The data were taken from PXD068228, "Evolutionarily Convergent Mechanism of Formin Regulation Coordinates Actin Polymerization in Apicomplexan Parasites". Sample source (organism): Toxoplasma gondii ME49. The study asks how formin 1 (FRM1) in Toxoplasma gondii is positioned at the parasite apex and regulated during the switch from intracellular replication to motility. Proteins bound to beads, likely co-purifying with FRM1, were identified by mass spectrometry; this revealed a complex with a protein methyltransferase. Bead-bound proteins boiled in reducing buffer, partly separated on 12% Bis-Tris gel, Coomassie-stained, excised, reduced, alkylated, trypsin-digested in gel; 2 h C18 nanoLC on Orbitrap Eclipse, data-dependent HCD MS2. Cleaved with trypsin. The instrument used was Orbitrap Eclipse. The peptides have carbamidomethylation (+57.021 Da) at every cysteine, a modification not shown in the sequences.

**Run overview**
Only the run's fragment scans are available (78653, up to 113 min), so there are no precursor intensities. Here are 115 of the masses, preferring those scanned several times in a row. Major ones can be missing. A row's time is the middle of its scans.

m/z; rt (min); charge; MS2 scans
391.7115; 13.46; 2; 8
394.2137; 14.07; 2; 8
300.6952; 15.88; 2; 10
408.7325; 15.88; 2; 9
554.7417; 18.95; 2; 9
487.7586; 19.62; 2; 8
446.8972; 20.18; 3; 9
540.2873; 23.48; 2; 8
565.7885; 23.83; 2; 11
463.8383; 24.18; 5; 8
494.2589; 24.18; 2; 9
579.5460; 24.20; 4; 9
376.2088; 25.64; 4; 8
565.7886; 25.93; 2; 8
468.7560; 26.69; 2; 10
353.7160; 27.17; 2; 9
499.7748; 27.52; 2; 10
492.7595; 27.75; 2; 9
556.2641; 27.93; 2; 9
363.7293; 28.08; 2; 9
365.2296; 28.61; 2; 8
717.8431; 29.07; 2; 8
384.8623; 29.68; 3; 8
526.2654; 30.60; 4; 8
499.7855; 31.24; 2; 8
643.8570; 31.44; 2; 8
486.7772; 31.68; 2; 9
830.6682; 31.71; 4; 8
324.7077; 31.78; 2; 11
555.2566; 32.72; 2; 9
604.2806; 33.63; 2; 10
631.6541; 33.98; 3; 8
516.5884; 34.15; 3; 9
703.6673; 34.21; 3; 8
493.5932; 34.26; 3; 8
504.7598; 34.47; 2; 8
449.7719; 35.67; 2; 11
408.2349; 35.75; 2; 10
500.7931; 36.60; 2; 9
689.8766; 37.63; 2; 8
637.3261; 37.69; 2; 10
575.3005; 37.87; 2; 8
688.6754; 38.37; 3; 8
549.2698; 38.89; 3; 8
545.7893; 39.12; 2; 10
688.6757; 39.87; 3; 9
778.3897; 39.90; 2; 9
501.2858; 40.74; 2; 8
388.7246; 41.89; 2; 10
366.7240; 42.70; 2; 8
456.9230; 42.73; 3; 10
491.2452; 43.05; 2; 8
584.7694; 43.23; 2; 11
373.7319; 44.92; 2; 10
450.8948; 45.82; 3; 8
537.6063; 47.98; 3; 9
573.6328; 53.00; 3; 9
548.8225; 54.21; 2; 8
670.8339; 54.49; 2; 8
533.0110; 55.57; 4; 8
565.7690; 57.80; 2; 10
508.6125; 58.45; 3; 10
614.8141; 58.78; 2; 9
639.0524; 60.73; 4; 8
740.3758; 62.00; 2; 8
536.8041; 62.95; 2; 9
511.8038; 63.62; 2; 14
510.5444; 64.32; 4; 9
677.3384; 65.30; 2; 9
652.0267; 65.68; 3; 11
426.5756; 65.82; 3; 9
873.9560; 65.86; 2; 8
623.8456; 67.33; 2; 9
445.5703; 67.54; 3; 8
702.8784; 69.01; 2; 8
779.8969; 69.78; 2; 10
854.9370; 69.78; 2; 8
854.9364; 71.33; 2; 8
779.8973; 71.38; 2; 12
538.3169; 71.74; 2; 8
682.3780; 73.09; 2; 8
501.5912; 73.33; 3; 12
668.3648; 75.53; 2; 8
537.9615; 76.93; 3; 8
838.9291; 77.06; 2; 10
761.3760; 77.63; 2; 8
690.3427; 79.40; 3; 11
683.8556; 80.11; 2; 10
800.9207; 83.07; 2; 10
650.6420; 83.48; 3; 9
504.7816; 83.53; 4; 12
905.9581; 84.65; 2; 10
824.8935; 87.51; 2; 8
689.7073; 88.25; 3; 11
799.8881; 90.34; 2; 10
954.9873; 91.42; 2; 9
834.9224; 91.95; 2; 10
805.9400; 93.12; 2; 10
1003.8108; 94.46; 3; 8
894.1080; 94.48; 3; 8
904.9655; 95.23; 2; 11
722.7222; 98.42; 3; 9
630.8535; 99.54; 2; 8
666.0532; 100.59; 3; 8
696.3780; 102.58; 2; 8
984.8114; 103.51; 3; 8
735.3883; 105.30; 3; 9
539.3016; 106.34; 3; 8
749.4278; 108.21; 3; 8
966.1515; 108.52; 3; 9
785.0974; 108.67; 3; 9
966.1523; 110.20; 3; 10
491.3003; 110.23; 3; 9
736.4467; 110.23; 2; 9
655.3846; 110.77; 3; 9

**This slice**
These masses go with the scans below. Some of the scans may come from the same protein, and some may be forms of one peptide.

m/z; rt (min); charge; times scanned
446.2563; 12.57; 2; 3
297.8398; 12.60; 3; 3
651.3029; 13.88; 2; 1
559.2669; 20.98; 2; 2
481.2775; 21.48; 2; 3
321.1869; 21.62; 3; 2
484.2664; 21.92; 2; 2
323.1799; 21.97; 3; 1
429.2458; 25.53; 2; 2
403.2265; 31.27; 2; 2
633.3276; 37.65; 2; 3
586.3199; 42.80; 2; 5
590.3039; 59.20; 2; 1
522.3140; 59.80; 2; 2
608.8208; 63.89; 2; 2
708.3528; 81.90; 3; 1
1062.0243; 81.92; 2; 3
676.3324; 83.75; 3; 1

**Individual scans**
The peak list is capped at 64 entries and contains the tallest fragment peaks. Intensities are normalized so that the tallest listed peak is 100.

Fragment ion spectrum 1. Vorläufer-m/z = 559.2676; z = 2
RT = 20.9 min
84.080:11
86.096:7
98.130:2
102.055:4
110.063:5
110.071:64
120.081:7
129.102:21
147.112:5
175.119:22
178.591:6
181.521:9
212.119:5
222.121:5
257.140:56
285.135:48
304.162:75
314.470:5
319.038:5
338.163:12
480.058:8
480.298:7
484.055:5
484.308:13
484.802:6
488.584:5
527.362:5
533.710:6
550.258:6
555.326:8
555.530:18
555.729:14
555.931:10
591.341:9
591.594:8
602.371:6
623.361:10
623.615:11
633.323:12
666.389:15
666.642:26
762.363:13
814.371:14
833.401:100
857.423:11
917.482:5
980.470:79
Proposed peptide: HFAETLDER (confidence 99%)
From: Peptidase M16 inactive domain-containing protein (TGRH88_047260, A0A7J6K1V2)
Peak annotations: immonium L/I (86.096), immonium E (102.055), immonium H (110.071), immonium F (120.081), y1 (175.119), a2 (257.140), b2 (285.135), y2 (304.162), b3-H2O (338.163), precursor-H2O^2 (550.258), y5 (633.323), y6 (762.363), b7 (814.371), y7 (833.401), y8 (980.470)

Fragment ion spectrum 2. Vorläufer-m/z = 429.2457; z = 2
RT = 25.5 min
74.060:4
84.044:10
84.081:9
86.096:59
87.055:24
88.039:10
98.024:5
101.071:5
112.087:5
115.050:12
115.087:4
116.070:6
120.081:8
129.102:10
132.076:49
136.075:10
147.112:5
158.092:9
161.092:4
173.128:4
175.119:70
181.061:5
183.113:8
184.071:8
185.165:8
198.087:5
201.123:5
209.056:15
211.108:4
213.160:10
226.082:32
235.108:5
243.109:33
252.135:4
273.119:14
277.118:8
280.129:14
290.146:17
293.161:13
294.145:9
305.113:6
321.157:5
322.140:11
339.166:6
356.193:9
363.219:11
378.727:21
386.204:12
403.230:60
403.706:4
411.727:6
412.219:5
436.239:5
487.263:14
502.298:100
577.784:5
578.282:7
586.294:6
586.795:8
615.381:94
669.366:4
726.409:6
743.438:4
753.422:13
Proposed peptide: NQLVLDR (confidence 99%)
From: Cytochrome c1, heme protein (TGME49_246540, A0A125YTU2)
Peak annotations: immonium Q-NH3 (84.044), immonium L/I (86.096), a1 (87.055), immonium D (88.039), immonium Q (101.071), immonium R-NH3 (112.087), y1-NH3 (158.092), y1 (175.119), internal LV-CO (185.165), internal LV (213.160), b2-NH3 (226.082), b2 (243.109), y2-NH3 (273.119), y2 (290.146), b3-NH3 (339.166), b3 (356.193), y6-H2O^2 (363.219), y3-NH3 (386.204), y3 (403.230), y4 (502.298), y5 (615.381), y6-NH3 (726.409), y6 (743.438)

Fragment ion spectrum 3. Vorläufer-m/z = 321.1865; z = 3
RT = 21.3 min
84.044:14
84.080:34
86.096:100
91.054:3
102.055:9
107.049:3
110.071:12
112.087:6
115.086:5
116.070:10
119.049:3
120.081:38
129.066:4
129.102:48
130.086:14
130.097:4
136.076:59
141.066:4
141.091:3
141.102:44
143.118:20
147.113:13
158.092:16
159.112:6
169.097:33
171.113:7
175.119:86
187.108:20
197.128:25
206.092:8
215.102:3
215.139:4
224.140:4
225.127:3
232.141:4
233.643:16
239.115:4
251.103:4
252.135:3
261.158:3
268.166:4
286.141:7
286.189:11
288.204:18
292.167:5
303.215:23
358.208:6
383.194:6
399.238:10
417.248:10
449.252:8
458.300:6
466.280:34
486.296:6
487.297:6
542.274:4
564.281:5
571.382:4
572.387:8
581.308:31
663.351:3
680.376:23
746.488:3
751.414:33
Proposed peptide: LPAVDYKR (confidence 99%)
From: Cytochrome c1, heme protein (TGME49_246540, A0A125YTU2)
Peak annotations: immonium K-NH3 (84.080), immonium L/I (86.096), immonium R-NH3 (112.087), immonium Y (136.076), internal PA-CO (141.102), internal AV-CO (143.118), y1-NH3 (158.092), internal PA (169.097), internal AV (171.113), y1 (175.119), internal VD-CO (187.108), internal VD (215.102), y3-NH3^2 (225.127), y3^2 (233.643), internal PAV (268.166), internal AVD (286.141), y2-NH3 (286.189), internal YK (292.167), y2 (303.215), internal PAVD (383.194), y3-NH3 (449.252), y3 (466.280), y4-NH3 (564.281), y4 (581.308), y5-NH3 (663.351), y5 (680.376), y6 (751.414)

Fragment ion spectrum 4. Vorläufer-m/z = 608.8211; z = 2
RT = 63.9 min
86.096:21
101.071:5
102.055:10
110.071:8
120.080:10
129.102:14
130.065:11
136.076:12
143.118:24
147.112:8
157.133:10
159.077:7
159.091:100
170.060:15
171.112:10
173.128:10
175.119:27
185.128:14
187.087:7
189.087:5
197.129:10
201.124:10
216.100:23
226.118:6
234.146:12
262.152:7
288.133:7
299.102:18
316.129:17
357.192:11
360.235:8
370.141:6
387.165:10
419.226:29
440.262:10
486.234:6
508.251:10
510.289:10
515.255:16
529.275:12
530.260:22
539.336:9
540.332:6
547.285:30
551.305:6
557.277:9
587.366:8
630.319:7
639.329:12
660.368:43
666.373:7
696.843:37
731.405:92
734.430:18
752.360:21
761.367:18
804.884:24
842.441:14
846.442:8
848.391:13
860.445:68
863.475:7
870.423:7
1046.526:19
Proposed peptide: GLWEAIQGQSK (confidence 99%)
From: Peptidase M16 inactive domain-containing protein (TGRH88_047260, A0A7J6K1V2)
Peak annotations: immonium L/I (86.096), immonium Q (101.071), immonium E (102.055), y1-H2O (129.102), a2 (143.118), y1 (147.112), internal AI-CO (157.133), immonium W (159.091), b2 (171.112), internal AI (185.128), internal QS (216.100), y2 (234.146), internal WE-CO (288.133), internal WE (316.129), b3 (357.192), internal WEA (387.165), y4 (419.226), b4 (486.234), y9-NH3^2 (515.255), y5-H2O (529.275), y5-NH3 (530.260), y5 (547.285), b5 (557.277), y6 (660.368), y7 (731.405), y8-H2O (842.441), y8 (860.445), y9 (1046.526)

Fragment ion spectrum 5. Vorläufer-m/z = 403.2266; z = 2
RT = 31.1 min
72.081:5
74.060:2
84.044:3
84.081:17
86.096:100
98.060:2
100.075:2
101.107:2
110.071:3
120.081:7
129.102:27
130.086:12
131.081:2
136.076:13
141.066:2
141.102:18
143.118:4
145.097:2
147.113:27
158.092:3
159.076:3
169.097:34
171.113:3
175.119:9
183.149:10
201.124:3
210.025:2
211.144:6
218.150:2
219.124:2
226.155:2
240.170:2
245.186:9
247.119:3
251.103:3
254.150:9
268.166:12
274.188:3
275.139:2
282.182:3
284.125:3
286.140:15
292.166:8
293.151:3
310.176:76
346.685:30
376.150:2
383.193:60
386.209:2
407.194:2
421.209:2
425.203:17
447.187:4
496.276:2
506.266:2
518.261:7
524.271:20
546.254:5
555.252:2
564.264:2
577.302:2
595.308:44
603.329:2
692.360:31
Relative to scan 3, the neutral mass is about 156.10 Da lighter. Moved by the same mass: that scan's y2 to 147.113 (y1 here), y3 to 310.176 (y2 here), y4 to 425.203 (y3 here), y5 to 524.271 (y4 here), y6 to 595.308 (y5 here).
Proposed peptide: LPAVDYK (confidence 99%)
From: Cytochrome c1, heme protein (TGME49_246540, A0A125YTU2)
Peak annotations: immonium V (72.081), immonium K-NH3 (84.081), immonium L/I (86.096), immonium K (101.107), y1-H2O (129.102), y1-NH3 (130.086), immonium Y (136.076), internal PA-CO (141.102), internal AV-CO (143.118), y1 (147.113), internal PA (169.097), internal AV (171.113), a2 (183.149), b2 (211.144), internal PAV (268.166), b3 (282.182), internal AVD (286.140), y2-H2O (292.166), y2-NH3 (293.151), y2 (310.176), y6^2 (346.685), internal PAVD (383.193), y3-H2O (407.194), y3 (425.203), b5 (496.276), y4-H2O (506.266), y4 (524.271), internal PAVDY (546.254), y5-H2O (577.302), y5 (595.308), y6 (692.360)

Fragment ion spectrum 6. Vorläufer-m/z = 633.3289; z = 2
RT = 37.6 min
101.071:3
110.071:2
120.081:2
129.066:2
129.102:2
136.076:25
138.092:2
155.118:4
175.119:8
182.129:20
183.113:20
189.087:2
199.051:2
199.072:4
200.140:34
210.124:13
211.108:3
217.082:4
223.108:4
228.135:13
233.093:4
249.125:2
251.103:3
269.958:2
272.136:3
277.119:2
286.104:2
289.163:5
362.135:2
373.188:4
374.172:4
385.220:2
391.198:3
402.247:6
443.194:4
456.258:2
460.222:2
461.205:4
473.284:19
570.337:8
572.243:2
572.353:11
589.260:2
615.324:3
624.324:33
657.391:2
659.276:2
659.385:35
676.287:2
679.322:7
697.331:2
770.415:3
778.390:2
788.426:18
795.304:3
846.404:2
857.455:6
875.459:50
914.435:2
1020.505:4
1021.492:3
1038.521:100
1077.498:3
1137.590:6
Proposed peptide: QVYSESVALNR (confidence 99%)
From: Cytochrome c1, heme protein (TGME49_246540, A0A125YTU2)
Peak annotations: a1 (101.071), immonium Y (136.076), y1 (175.119), internal SE-CO (189.087), internal SE-H2O (199.072), a2 (200.140), b2-H2O (210.124), b2-NH3 (211.108), internal SE (217.082), internal YS-CO (223.108), b2 (228.135), internal YS-H2O (233.093), internal YS (251.103), y2-NH3 (272.136), y2 (289.163), b3-H2O (373.188), b3-NH3 (374.172), y3-NH3 (385.220), b3 (391.198), y3 (402.247), y4-NH3 (456.258), b4-H2O (460.222), b4-NH3 (461.205), y4 (473.284), y5 (572.353), b5-H2O (589.260), precursor-H2O^2 (624.324), y6 (659.385), y7-H2O (770.415), y7 (788.426), b8-H2O (846.404), y8-H2O (857.455), y8 (875.459), y9-H2O (1020.505), y9-NH3 (1021.492), y9 (1038.521), y10 (1137.590)

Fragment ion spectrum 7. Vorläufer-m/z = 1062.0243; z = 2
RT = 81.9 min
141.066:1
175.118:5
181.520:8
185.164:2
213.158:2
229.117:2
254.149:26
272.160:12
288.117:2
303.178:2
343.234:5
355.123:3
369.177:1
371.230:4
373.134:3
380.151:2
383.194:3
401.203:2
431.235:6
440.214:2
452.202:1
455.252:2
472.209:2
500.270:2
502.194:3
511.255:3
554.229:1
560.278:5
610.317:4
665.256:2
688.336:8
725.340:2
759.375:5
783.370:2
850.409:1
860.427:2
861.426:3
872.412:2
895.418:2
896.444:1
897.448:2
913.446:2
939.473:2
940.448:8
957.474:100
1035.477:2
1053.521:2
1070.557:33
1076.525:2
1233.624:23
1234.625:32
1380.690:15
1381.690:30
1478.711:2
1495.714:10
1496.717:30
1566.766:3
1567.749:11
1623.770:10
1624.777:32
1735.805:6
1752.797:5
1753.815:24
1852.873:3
Proposed peptide: GTLVEGADFYLPTAQEQQR (confidence 99%)
From: Cytochrome c1, heme protein (TGME49_246540, A0A125YTU2)
Peak annotations: b2-H2O (141.066), y1 (175.118), internal LV-CO (185.164), internal LV (213.158), internal VE (229.117), b3-H2O (254.149), b3 (272.160), y2 (303.178), a4 (343.234), b4 (371.230), internal EGAD (373.134), y3 (431.235), b5 (500.270), y4 (560.278), b7-H2O (610.317), y5 (688.336), b8-H2O (725.340), y6 (759.375), y7 (860.427), b9-H2O (872.412), y8-H2O (939.473), y8-NH3 (940.448), y8 (957.474), b10-H2O (1035.477), precursor-NH3^2 (1053.521), y9 (1070.557), y10 (1233.624), y10 13C (1234.625), y11 (1380.690), y12 (1495.714), y13 (1566.766), y14 (1623.770), y15-NH3 (1735.805), y15 (1752.797)

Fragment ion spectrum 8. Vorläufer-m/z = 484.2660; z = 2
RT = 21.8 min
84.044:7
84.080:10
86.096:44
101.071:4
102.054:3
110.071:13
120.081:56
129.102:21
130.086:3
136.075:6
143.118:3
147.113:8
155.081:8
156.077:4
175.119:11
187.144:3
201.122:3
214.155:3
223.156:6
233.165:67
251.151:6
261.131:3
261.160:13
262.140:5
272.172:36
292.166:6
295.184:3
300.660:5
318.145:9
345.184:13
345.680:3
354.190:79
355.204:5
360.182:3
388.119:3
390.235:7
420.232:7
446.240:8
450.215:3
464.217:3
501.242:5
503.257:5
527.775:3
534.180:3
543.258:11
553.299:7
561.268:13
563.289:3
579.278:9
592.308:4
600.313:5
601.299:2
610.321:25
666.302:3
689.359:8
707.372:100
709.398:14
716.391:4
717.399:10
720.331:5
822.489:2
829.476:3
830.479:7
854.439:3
Proposed peptide: LFPGYKDK (confidence 99%)
From: Cytochrome c1, heme protein (TGME49_246540, A0A125YTU2)
Peak annotations: immonium K-NH3 (84.080), immonium L/I (86.096), immonium F (120.081), y1-H2O (129.102), y1-NH3 (130.086), immonium Y (136.075), y1 (147.113), internal PG (155.081), a2 (233.165), b2 (261.160), y2 (262.140), internal YK (292.166), internal PGY (318.145), b6-NH3^2 (345.184), y6-NH3^2 (345.680), y6^2 (354.190), y3 (390.235), internal PGYK (446.240), internal GYKD (464.217), y4 (553.299), internal PGYKD (561.268), y5-H2O (592.308), y5 (610.321), y6 (707.372), y7 (854.439)

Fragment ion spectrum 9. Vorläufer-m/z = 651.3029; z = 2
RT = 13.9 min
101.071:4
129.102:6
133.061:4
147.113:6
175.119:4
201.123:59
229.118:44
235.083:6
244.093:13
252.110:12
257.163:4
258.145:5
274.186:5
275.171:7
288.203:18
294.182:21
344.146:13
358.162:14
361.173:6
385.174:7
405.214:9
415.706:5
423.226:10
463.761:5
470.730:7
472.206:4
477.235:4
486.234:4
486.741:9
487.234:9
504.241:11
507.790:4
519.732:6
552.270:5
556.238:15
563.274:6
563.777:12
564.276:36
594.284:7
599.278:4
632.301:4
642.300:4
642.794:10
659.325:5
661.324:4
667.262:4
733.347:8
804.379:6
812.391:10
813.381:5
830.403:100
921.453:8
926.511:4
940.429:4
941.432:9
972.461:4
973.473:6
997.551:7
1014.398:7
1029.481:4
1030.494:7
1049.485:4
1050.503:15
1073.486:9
Proposed peptide: DLDQPTQNDQK (confidence 99%)
From: Peptidase M16 inactive domain-containing protein (TGRH88_047260, A0A7J6K1V2)
Peak annotations: immonium Q (101.071), y1-H2O (129.102), y1 (147.113), a2 (201.123), b2 (229.118), internal DQ (244.093), y2-H2O (257.163), y2-NH3 (258.145), y2 (275.171), b3 (344.146), y7^2 (415.706), y8-H2O^2 (470.730), b4 (472.206), y4-H2O (486.234), y4 (504.241), internal PTQND (556.238), y5 (632.301), precursor-H2O^2 (642.300), precursor-NH3^2 (642.794), y6 (733.347), y7-H2O (812.391), y7-NH3 (813.381), y7 (830.403), y8-NH3 (941.432), y9 (1073.486)

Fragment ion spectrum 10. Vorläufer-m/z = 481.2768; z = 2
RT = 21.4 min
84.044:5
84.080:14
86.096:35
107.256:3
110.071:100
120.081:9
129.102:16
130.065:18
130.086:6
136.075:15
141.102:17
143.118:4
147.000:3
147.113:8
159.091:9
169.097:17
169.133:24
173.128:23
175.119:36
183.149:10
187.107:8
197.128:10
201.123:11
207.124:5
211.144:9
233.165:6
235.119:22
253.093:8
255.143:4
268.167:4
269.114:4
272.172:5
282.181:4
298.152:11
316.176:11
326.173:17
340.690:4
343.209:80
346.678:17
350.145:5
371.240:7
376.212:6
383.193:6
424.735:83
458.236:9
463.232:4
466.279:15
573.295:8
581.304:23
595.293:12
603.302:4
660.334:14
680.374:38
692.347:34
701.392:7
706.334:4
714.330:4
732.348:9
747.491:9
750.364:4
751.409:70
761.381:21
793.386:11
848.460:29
Same neutral mass as scan 3, in a different charge state and at about the same time. The peaks in common include that scan's y1, y3, y4, y5 and y6.
Proposed peptide: LPAVDYKR (confidence 99%)
From: Cytochrome c1, heme protein (TGME49_246540, A0A125YTU2)
Peak annotations: immonium K-NH3 (84.080), immonium L/I (86.096), immonium Y (136.075), y1 (175.119), a2 (183.149), b2 (211.144), internal PAV (268.167), b3 (282.181), y5^2 (340.690), y6^2 (376.212), internal PAVD (383.193), y7^2 (424.735), y3 (466.279), y4 (581.304), y5 (680.374), y6 (751.409), y7 (848.460)
Apparently also in the isolation window: HPVEWTPHDPAR, charge 3, m/z 481.24; its peaks: b2 (235.119), y3 (343.209), y4 (458.236), b4 (463.232), y5 (595.293), y6 (692.347)

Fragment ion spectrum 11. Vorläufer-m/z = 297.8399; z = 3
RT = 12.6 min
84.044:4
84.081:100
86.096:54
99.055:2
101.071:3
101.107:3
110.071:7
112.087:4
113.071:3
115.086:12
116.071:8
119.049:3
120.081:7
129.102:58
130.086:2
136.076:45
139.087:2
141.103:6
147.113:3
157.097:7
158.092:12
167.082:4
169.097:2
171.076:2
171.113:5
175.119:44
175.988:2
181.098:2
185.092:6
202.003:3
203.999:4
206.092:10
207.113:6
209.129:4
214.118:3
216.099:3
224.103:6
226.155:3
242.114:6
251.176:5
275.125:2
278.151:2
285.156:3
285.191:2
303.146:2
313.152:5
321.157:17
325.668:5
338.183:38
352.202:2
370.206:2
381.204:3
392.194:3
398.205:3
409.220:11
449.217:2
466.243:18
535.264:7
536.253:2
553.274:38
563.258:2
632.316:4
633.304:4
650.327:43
Proposed peptide: LKPSGAYR (confidence 99%)
From: Cytochrome c1, heme protein (TGME49_246540, A0A125YTU2)
Peak annotations: immonium K-NH3 (84.081), immonium L/I (86.096), immonium K (101.107), immonium R-NH3 (112.087), immonium Y (136.076), internal PS-CO (157.097), y1-NH3 (158.092), internal PS-H2O (167.082), y1 (175.119), internal PS (185.092), internal SGA (216.099), internal PSG-H2O (224.103), internal KP (226.155), internal PSG (242.114), internal PSGA (313.152), y2-NH3 (321.157), y6^2 (325.668), y2 (338.183), y7-NH3^2 (381.204), y3-NH3 (392.194), y3 (409.220), y4-NH3 (449.217), y4 (466.243), y5-H2O (535.264), y5-NH3 (536.253), y5 (553.274), y6-H2O (632.316), y6-NH3 (633.304), y6 (650.327)

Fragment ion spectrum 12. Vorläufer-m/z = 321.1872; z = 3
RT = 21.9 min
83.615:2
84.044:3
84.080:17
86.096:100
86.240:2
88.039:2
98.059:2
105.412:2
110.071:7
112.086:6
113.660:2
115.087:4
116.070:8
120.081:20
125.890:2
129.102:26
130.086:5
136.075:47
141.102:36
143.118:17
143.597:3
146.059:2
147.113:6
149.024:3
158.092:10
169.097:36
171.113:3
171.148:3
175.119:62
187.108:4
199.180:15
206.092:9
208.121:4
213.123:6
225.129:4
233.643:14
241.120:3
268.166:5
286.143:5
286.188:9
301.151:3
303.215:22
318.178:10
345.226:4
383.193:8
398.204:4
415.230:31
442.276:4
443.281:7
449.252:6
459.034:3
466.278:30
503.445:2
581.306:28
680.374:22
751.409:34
Same neutral mass as scan 10, in a different charge state. Shared peaks include that scan's y1, y3, y4, y5 and y6.
Proposed peptide: LPAVDYKR (confidence 99%)
From: Cytochrome c1, heme protein (TGME49_246540, A0A125YTU2)
Peak annotations: immonium K-NH3 (84.080), immonium L/I (86.096), immonium D (88.039), immonium R-NH3 (112.086), immonium Y (136.075), internal PA-CO (141.102), internal AV-CO (143.118), y2-NH3^2 (143.597), y1-NH3 (158.092), internal PA (169.097), internal AV (171.113), y1 (175.119), y3-NH3^2 (225.129), y3^2 (233.643), internal PAV (268.166), y2-NH3 (286.188), y2 (303.215), internal PAVD (383.193), y3-NH3 (449.252), y3 (466.278), y4 (581.306), y5 (680.374), y6 (751.409)

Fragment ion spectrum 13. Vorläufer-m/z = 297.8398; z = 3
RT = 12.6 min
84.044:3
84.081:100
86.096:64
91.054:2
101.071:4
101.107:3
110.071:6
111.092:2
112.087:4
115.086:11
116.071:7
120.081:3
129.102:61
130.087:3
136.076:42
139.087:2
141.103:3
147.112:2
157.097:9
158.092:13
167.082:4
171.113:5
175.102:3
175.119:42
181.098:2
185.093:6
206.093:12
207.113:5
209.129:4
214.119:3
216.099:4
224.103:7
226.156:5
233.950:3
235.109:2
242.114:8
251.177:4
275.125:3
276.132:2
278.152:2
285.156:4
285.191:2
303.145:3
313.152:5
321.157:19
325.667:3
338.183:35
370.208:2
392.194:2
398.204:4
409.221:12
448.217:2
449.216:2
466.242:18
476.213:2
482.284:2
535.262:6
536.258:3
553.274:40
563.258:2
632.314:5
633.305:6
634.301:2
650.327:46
Same precursor as scan 11 and at about the same time. Shared peaks include scan 11's y1, y2, y3, y4, y5, y6 and y6^2.
Proposed peptide: LKPSGAYR (confidence 99%)
From: Cytochrome c1, heme protein (TGME49_246540, A0A125YTU2)
Peak annotations: immonium K-NH3 (84.081), immonium L/I (86.096), immonium K (101.107), immonium R-NH3 (112.087), immonium Y (136.076), internal PS-CO (157.097), y1-NH3 (158.092), internal PS-H2O (167.082), y1 (175.119), internal PS (185.093), internal AY-CO (207.113), internal SGA (216.099), internal PSG-H2O (224.103), internal KP (226.156), internal AY (235.109), internal PSG (242.114), internal PSGA (313.152), y2-NH3 (321.157), y6^2 (325.667), y2 (338.183), internal KPSG (370.208), y3-NH3 (392.194), y3 (409.221), y4-NH3 (449.216), y4 (466.242), internal PSGAY (476.213), y5-H2O (535.262), y5 (553.274), y6-H2O (632.314), y6-NH3 (633.305), y6 (650.327)

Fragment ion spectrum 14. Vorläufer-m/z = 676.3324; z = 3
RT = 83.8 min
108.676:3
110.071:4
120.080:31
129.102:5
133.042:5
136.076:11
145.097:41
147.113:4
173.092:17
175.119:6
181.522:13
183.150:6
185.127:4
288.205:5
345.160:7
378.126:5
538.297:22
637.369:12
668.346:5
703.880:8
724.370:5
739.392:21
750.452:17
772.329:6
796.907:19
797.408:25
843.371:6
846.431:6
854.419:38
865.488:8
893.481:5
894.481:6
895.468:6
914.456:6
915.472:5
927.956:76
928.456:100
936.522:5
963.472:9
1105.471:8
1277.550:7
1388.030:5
Proposed peptide: TAFDDAARQDADLVYSLR (confidence 99%)
From: Peptidase M16 inactive domain-containing protein (TGRH88_047260, A0A7J6K1V2)
Peak annotations: immonium F (120.080), immonium Y (136.076), a2 (145.097), b2 (173.092), y1 (175.119), y2 (288.205), y4 (538.297), y5 (637.369), y11^2 (668.346), y12^2 (703.880), y13^2 (739.392), y6 (750.452), y14^2 (796.907), y14^2 13C (797.408), y15^2 (854.419), y7 (865.488), y16^2 (927.956), y16^2 13C (928.456), y8 (936.522), y17^2 (963.472), b12 (1277.550)

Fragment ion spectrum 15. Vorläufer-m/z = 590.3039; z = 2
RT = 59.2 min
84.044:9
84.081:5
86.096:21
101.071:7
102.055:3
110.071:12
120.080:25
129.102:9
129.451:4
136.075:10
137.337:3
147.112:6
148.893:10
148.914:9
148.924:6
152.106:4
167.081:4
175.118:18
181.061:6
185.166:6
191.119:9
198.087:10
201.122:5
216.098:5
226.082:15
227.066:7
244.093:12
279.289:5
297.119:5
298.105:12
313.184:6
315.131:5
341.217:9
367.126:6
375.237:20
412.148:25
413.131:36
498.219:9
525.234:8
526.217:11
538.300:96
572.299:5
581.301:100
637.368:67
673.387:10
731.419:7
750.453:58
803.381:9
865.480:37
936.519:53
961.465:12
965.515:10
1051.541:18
Against scan 14, this peptide measures about 847.38 Da lighter. Recurring here: scan 14's y1, y4, y5, y6, y7 and y8.
Proposed peptide: QDADLVYSLR (confidence 99%)
From: Peptidase M16 inactive domain-containing protein (TGRH88_047260, A0A7J6K1V2)
Peak annotations: immonium Q-NH3 (84.044), immonium L/I (86.096), a1 (101.071), immonium Y (136.075), y1 (175.118), internal SL (201.122), a2 (216.098), b2-H2O (226.082), b2-NH3 (227.066), b2 (244.093), b3-H2O (297.119), b3-NH3 (298.105), b3 (315.131), y3 (375.237), b4-H2O (412.148), b4-NH3 (413.131), b5-H2O (525.234), b5-NH3 (526.217), y4 (538.300), precursor-H2O^2 (581.301), y5 (637.368), y6 (750.453), y7 (865.480), y8 (936.519), y9 (1051.541)

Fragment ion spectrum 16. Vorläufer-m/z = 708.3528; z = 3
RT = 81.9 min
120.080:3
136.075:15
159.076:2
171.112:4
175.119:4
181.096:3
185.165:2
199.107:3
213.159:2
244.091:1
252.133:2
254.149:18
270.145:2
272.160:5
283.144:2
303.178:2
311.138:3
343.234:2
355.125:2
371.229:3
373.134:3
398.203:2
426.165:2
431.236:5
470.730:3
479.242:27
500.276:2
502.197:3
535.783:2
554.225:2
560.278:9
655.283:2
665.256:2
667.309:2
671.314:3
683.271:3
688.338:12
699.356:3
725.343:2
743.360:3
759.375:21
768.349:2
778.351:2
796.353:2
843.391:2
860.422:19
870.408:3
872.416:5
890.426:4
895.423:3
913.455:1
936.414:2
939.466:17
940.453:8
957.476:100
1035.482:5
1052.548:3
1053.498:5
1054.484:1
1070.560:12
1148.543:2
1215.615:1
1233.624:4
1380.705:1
The same neutral mass as scan 7, at another charge and at about the same time. The peaks in common include scan 7's y3, y4, y5, y6, y7, y8, y9 and y10.
Proposed peptide: GTLVEGADFYLPTAQEQQR (confidence 99%)
From: Cytochrome c1, heme protein (TGME49_246540, A0A125YTU2)
Peak annotations: immonium F (120.080), immonium Y (136.075), b2 (159.076), internal PT-CO (171.112), y1 (175.119), internal PT-H2O (181.096), internal LV-CO (185.165), internal PT (199.107), internal LV (213.159), internal GAD (244.091), internal PTA-H2O (252.133), b3-H2O (254.149), internal PTA (270.145), b3 (272.160), internal FY-CO (283.144), y2 (303.178), internal FY (311.138), a4 (343.234), b4 (371.229), internal EGAD (373.134), internal PTAQ (398.203), internal DFY (426.165), y3 (431.236), y8-NH3^2 (470.730), y8^2 (479.242), b5 (500.276), y9^2 (535.783), y4 (560.278), y5-NH3 (671.314), y5 (688.338), b8-H2O (725.343), b8 (743.360), y6 (759.375), y7-NH3 (843.391), y7 (860.422), b9-H2O (872.416), b9 (890.426), y8-H2O (939.466), y8-NH3 (940.453), y8 (957.476), b10-H2O (1035.482), y9-H2O (1052.548), b10 (1053.498), y9 (1070.560), y10-H2O (1215.615), y10 (1233.624)

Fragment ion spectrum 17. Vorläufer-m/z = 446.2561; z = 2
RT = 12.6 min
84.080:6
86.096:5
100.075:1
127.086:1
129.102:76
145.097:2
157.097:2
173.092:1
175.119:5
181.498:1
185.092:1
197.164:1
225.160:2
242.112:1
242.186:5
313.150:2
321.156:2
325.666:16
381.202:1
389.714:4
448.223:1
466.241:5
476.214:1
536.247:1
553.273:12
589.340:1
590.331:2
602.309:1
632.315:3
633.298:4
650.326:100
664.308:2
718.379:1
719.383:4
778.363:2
The same neutral mass as scan 13, in a different charge state and at about the same time. Shared peaks include that scan's y1, y4, y5, y6 and y6^2.
Proposed peptide: LKPSGAYR (confidence 99%)
From: Cytochrome c1, heme protein (TGME49_246540, A0A125YTU2)
Peak annotations: immonium K-NH3 (84.080), immonium L/I (86.096), internal PS-CO (157.097), y1 (175.119), internal PS (185.092), b2-NH3 (225.160), internal PSG (242.112), b2 (242.186), internal PSGA (313.150), y2-NH3 (321.156), y6^2 (325.666), y7-NH3^2 (381.202), y7^2 (389.714), y4 (466.241), internal PSGAY (476.214), y5-NH3 (536.247), y5 (553.273), y6-H2O (632.315), y6-NH3 (633.298), y6 (650.326)

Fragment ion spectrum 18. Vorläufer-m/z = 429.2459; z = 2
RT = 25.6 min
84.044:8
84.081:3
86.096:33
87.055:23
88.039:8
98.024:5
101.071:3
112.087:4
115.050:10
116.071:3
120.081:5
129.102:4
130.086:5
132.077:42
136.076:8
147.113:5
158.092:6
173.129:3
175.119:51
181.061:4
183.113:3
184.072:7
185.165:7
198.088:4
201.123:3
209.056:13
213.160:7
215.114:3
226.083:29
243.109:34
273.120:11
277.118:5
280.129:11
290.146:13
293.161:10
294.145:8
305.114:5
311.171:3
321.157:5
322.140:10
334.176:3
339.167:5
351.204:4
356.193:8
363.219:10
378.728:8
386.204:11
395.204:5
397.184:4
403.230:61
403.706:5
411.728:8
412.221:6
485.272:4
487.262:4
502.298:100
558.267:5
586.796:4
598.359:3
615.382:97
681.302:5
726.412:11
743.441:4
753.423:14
The same precursor as scan 2 and at about the same time. Shared peaks include that scan's b2, b3, y1, y2, y3, y4, y5 and y6.
Proposed peptide: NQLVLDR (confidence 99%)
From: Cytochrome c1, heme protein (TGME49_246540, A0A125YTU2)
Peak annotations: immonium Q-NH3 (84.044), immonium L/I (86.096), a1 (87.055), immonium D (88.039), immonium Q (101.071), immonium R-NH3 (112.087), y1-NH3 (158.092), y1 (175.119), internal LV-CO (185.165), internal LV (213.160), a2 (215.114), b2-NH3 (226.083), b2 (243.109), y2-NH3 (273.120), y2 (290.146), b3-NH3 (339.167), b3 (356.193), y6-H2O^2 (363.219), y3-NH3 (386.204), y3 (403.230), y4-NH3 (485.272), y4 (502.298), y5-NH3 (598.359), y5 (615.382), y6-NH3 (726.412), y6 (743.441)

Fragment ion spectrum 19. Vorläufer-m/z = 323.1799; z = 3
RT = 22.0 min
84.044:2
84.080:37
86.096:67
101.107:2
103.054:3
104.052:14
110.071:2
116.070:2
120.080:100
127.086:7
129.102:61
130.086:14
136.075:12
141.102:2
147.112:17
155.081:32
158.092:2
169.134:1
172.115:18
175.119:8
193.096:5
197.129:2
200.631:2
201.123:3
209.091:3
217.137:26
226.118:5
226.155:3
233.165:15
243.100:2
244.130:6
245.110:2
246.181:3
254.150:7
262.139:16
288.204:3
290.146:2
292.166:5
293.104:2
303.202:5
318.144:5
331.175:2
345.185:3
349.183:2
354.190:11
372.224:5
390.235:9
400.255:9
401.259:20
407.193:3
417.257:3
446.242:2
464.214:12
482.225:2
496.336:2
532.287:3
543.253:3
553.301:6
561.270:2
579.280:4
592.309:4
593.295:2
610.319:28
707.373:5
The same neutral mass as scan 8, at another charge and at about the same time. Shared peaks include that scan's y1, y2, y3, y4, y5, y6 and y6^2.
Proposed peptide: LFPGYKDK (confidence 99%)
From: Cytochrome c1, heme protein (TGME49_246540, A0A125YTU2)
Peak annotations: immonium K-NH3 (84.080), immonium L/I (86.096), immonium K (101.107), immonium F (120.080), internal PG-CO (127.086), y1-H2O (129.102), y1-NH3 (130.086), immonium Y (136.075), y1 (147.112), internal PG (155.081), a2 (233.165), y2-H2O (244.130), y2-NH3 (245.110), y2 (262.139), internal YK (292.166), internal PGY (318.144), b6-NH3^2 (345.185), y6^2 (354.190), y3-H2O (372.224), y3 (390.235), internal YKD (407.193), internal PGYK (446.242), internal GYKD (464.214), y4 (553.301), internal PGYKD (561.270), y5-H2O (592.309), y5-NH3 (593.295), y5 (610.319), y6 (707.373)

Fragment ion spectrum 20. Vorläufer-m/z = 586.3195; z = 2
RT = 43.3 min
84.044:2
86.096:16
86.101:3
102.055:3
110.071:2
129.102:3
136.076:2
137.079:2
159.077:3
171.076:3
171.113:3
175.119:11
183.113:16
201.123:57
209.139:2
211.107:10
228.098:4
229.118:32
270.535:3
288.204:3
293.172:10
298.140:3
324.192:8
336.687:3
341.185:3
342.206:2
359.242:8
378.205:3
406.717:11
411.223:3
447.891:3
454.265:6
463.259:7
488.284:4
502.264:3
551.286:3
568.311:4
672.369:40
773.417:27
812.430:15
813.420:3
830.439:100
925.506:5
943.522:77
Proposed peptide: EVLGTSPEAIR (confidence 99%)
From: Peptidase M16 inactive domain-containing protein (TGRH88_047260, A0A7J6K1V2)
Peak annotations: immonium E-H2O (84.044), immonium L/I (86.096), a1 (102.055), internal GT (159.077), internal LG (171.113), y1 (175.119), a2 (201.123), b2-H2O (211.107), b2 (229.118), y2 (288.204), y5^2 (293.172), internal PEA (298.140), b3-H2O (324.192), y6^2 (336.687), b3 (342.206), y3 (359.242), y7-H2O^2 (378.205), y8-H2O^2 (406.717), internal PEAI (411.223), y9-H2O^2 (463.259), y4 (488.284), y5-NH3 (568.311), y6 (672.369), y7 (773.417), y8-H2O (812.430), y8-NH3 (813.420), y8 (830.439), y9-H2O (925.506), y9 (943.522)

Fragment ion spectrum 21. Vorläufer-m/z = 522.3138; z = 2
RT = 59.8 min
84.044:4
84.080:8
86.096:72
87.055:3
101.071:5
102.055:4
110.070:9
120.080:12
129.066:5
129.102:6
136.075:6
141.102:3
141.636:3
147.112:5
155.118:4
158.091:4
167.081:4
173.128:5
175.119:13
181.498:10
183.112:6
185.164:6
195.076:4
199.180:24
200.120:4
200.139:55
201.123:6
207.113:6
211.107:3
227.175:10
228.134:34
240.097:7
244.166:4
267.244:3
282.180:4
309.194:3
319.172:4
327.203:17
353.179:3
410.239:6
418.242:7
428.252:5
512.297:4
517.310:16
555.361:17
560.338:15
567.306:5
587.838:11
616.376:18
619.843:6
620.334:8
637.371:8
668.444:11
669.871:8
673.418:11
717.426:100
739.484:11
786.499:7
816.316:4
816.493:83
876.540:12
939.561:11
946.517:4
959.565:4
Proposed peptide: NLVTVVVGSR (confidence 99%)
From: Peptidase M16 inactive domain-containing protein (TGRH88_047260, A0A7J6K1V2)
Peak annotations: immonium L/I (86.096), a1 (87.055), y1-NH3 (158.091), internal VT-CO (173.128), y1 (175.119), internal VT-H2O (183.112), a2 (200.139), internal VT (201.123), b2-NH3 (211.107), b2 (228.134), b3-H2O (309.194), y3 (319.172), b3 (327.203), b4-H2O (410.239), y4 (418.242), b4 (428.252), y5 (517.310), y6 (616.376), y7 (717.426), y8 (816.493)

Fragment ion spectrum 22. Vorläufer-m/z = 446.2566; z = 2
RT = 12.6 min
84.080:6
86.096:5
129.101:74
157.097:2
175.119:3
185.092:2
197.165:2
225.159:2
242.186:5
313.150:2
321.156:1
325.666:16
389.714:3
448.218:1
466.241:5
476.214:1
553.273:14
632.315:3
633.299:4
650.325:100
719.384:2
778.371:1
The same neutral mass as scan 11, in a different charge state and at about the same time. Shared peaks include that scan's y1, y4, y5, y6 and y6^2.
Proposed peptide: LKPSGAYR (confidence 99%)
From: Cytochrome c1, heme protein (TGME49_246540, A0A125YTU2)
Peak annotations: immonium K-NH3 (84.080), immonium L/I (86.096), internal PS-CO (157.097), y1 (175.119), internal PS (185.092), b2-NH3 (225.159), b2 (242.186), internal PSGA (313.150), y2-NH3 (321.156), y6^2 (325.666), y7^2 (389.714), y4 (466.241), internal PSGAY (476.214), y5 (553.273), y6-H2O (632.315), y6-NH3 (633.299), y6 (650.325)

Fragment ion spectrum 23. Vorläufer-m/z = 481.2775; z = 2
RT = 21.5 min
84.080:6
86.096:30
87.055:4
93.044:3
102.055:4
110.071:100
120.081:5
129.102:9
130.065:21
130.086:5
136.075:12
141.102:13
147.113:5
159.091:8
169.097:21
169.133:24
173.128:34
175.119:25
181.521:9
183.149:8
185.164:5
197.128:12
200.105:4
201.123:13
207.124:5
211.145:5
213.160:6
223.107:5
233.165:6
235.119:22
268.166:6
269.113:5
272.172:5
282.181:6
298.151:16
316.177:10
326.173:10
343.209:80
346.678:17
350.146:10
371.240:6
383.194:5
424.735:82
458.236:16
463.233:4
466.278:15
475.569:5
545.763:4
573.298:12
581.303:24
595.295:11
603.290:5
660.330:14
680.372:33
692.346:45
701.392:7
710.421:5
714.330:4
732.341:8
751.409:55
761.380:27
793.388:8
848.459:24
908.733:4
The same neutral mass as scan 12, at another charge and at about the same time. Shared peaks include that scan's y1, y3, y4, y5 and y6.
Proposed peptide: LPAVDYKR (confidence 99%)
From: Cytochrome c1, heme protein (TGME49_246540, A0A125YTU2)
Peak annotations: immonium K-NH3 (84.080), immonium L/I (86.096), immonium Y (136.075), y1 (175.119), a2 (183.149), b2 (211.145), internal PAV (268.166), b3 (282.181), internal PAVD (383.194), y7^2 (424.735), y3 (466.278), y4 (581.303), y5 (680.372), y6 (751.409), y7 (848.459)
Apparently also in the isolation window: HPVEWTPHDPAR, charge 3, m/z 481.24; its peaks: b2 (235.119), y3 (343.209), y4 (458.236), b4 (463.233), y5 (595.295), y6 (692.346)

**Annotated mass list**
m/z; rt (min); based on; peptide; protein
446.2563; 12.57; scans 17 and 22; LKPSGAYR; Cytochrome c1, heme protein (A0A125YTU2)
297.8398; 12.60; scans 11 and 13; LKPSGAYR; Cytochrome c1, heme protein (A0A125YTU2)
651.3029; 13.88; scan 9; DLDQPTQNDQK; Peptidase M16 inactive domain-containing protein (A0A7J6K1V2)
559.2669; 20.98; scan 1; HFAETLDER; Peptidase M16 inactive domain-containing protein (A0A7J6K1V2)
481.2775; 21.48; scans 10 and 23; LPAVDYKR; Cytochrome c1, heme protein (A0A125YTU2)
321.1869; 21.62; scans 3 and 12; LPAVDYKR; Cytochrome c1, heme protein (A0A125YTU2)
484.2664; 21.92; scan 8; LFPGYKDK; Cytochrome c1, heme protein (A0A125YTU2)
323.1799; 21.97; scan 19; LFPGYKDK; Cytochrome c1, heme protein (A0A125YTU2)
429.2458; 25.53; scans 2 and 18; NQLVLDR; Cytochrome c1, heme protein (A0A125YTU2)
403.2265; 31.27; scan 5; LPAVDYK; Cytochrome c1, heme protein (A0A125YTU2)
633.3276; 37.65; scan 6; QVYSESVALNR; Cytochrome c1, heme protein (A0A125YTU2)
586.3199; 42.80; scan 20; EVLGTSPEAIR; Peptidase M16 inactive domain-containing protein (A0A7J6K1V2)
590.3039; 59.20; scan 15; QDADLVYSLR; Peptidase M16 inactive domain-containing protein (A0A7J6K1V2)
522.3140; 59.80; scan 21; NLVTVVVGSR; Peptidase M16 inactive domain-containing protein (A0A7J6K1V2)
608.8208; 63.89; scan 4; GLWEAIQGQSK; Peptidase M16 inactive domain-containing protein (A0A7J6K1V2)
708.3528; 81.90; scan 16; GTLVEGADFYLPTAQEQQR; Cytochrome c1, heme protein (A0A125YTU2)
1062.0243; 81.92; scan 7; GTLVEGADFYLPTAQEQQR; Cytochrome c1, heme protein (A0A125YTU2)
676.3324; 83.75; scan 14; TAFDDAARQDADLVYSLR; Peptidase M16 inactive domain-containing protein (A0A7J6K1V2)

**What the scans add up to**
- Scans 1, 4, 9, 14, 15, 20 and 21: 7 peptides of Peptidase M16 inactive domain-containing protein (TGRH88_047260, A0A7J6K1V2). These scans cover residues 1598-1606, 1618-1628, 1632-1642, 1651-1661 and 1704-1731 of its 1742 residues.
- Scans 2, 3, 5, 6, 7, 8, 10, 11, 12, 13, 16, 17, 18, 19, 22 and 23: 7 peptides of Cytochrome c1, heme protein (TGME49_246540, A0A125YTU2). These scans cover residues 12-19, 43-53, 59-81 and 86-104 of its 398 residues.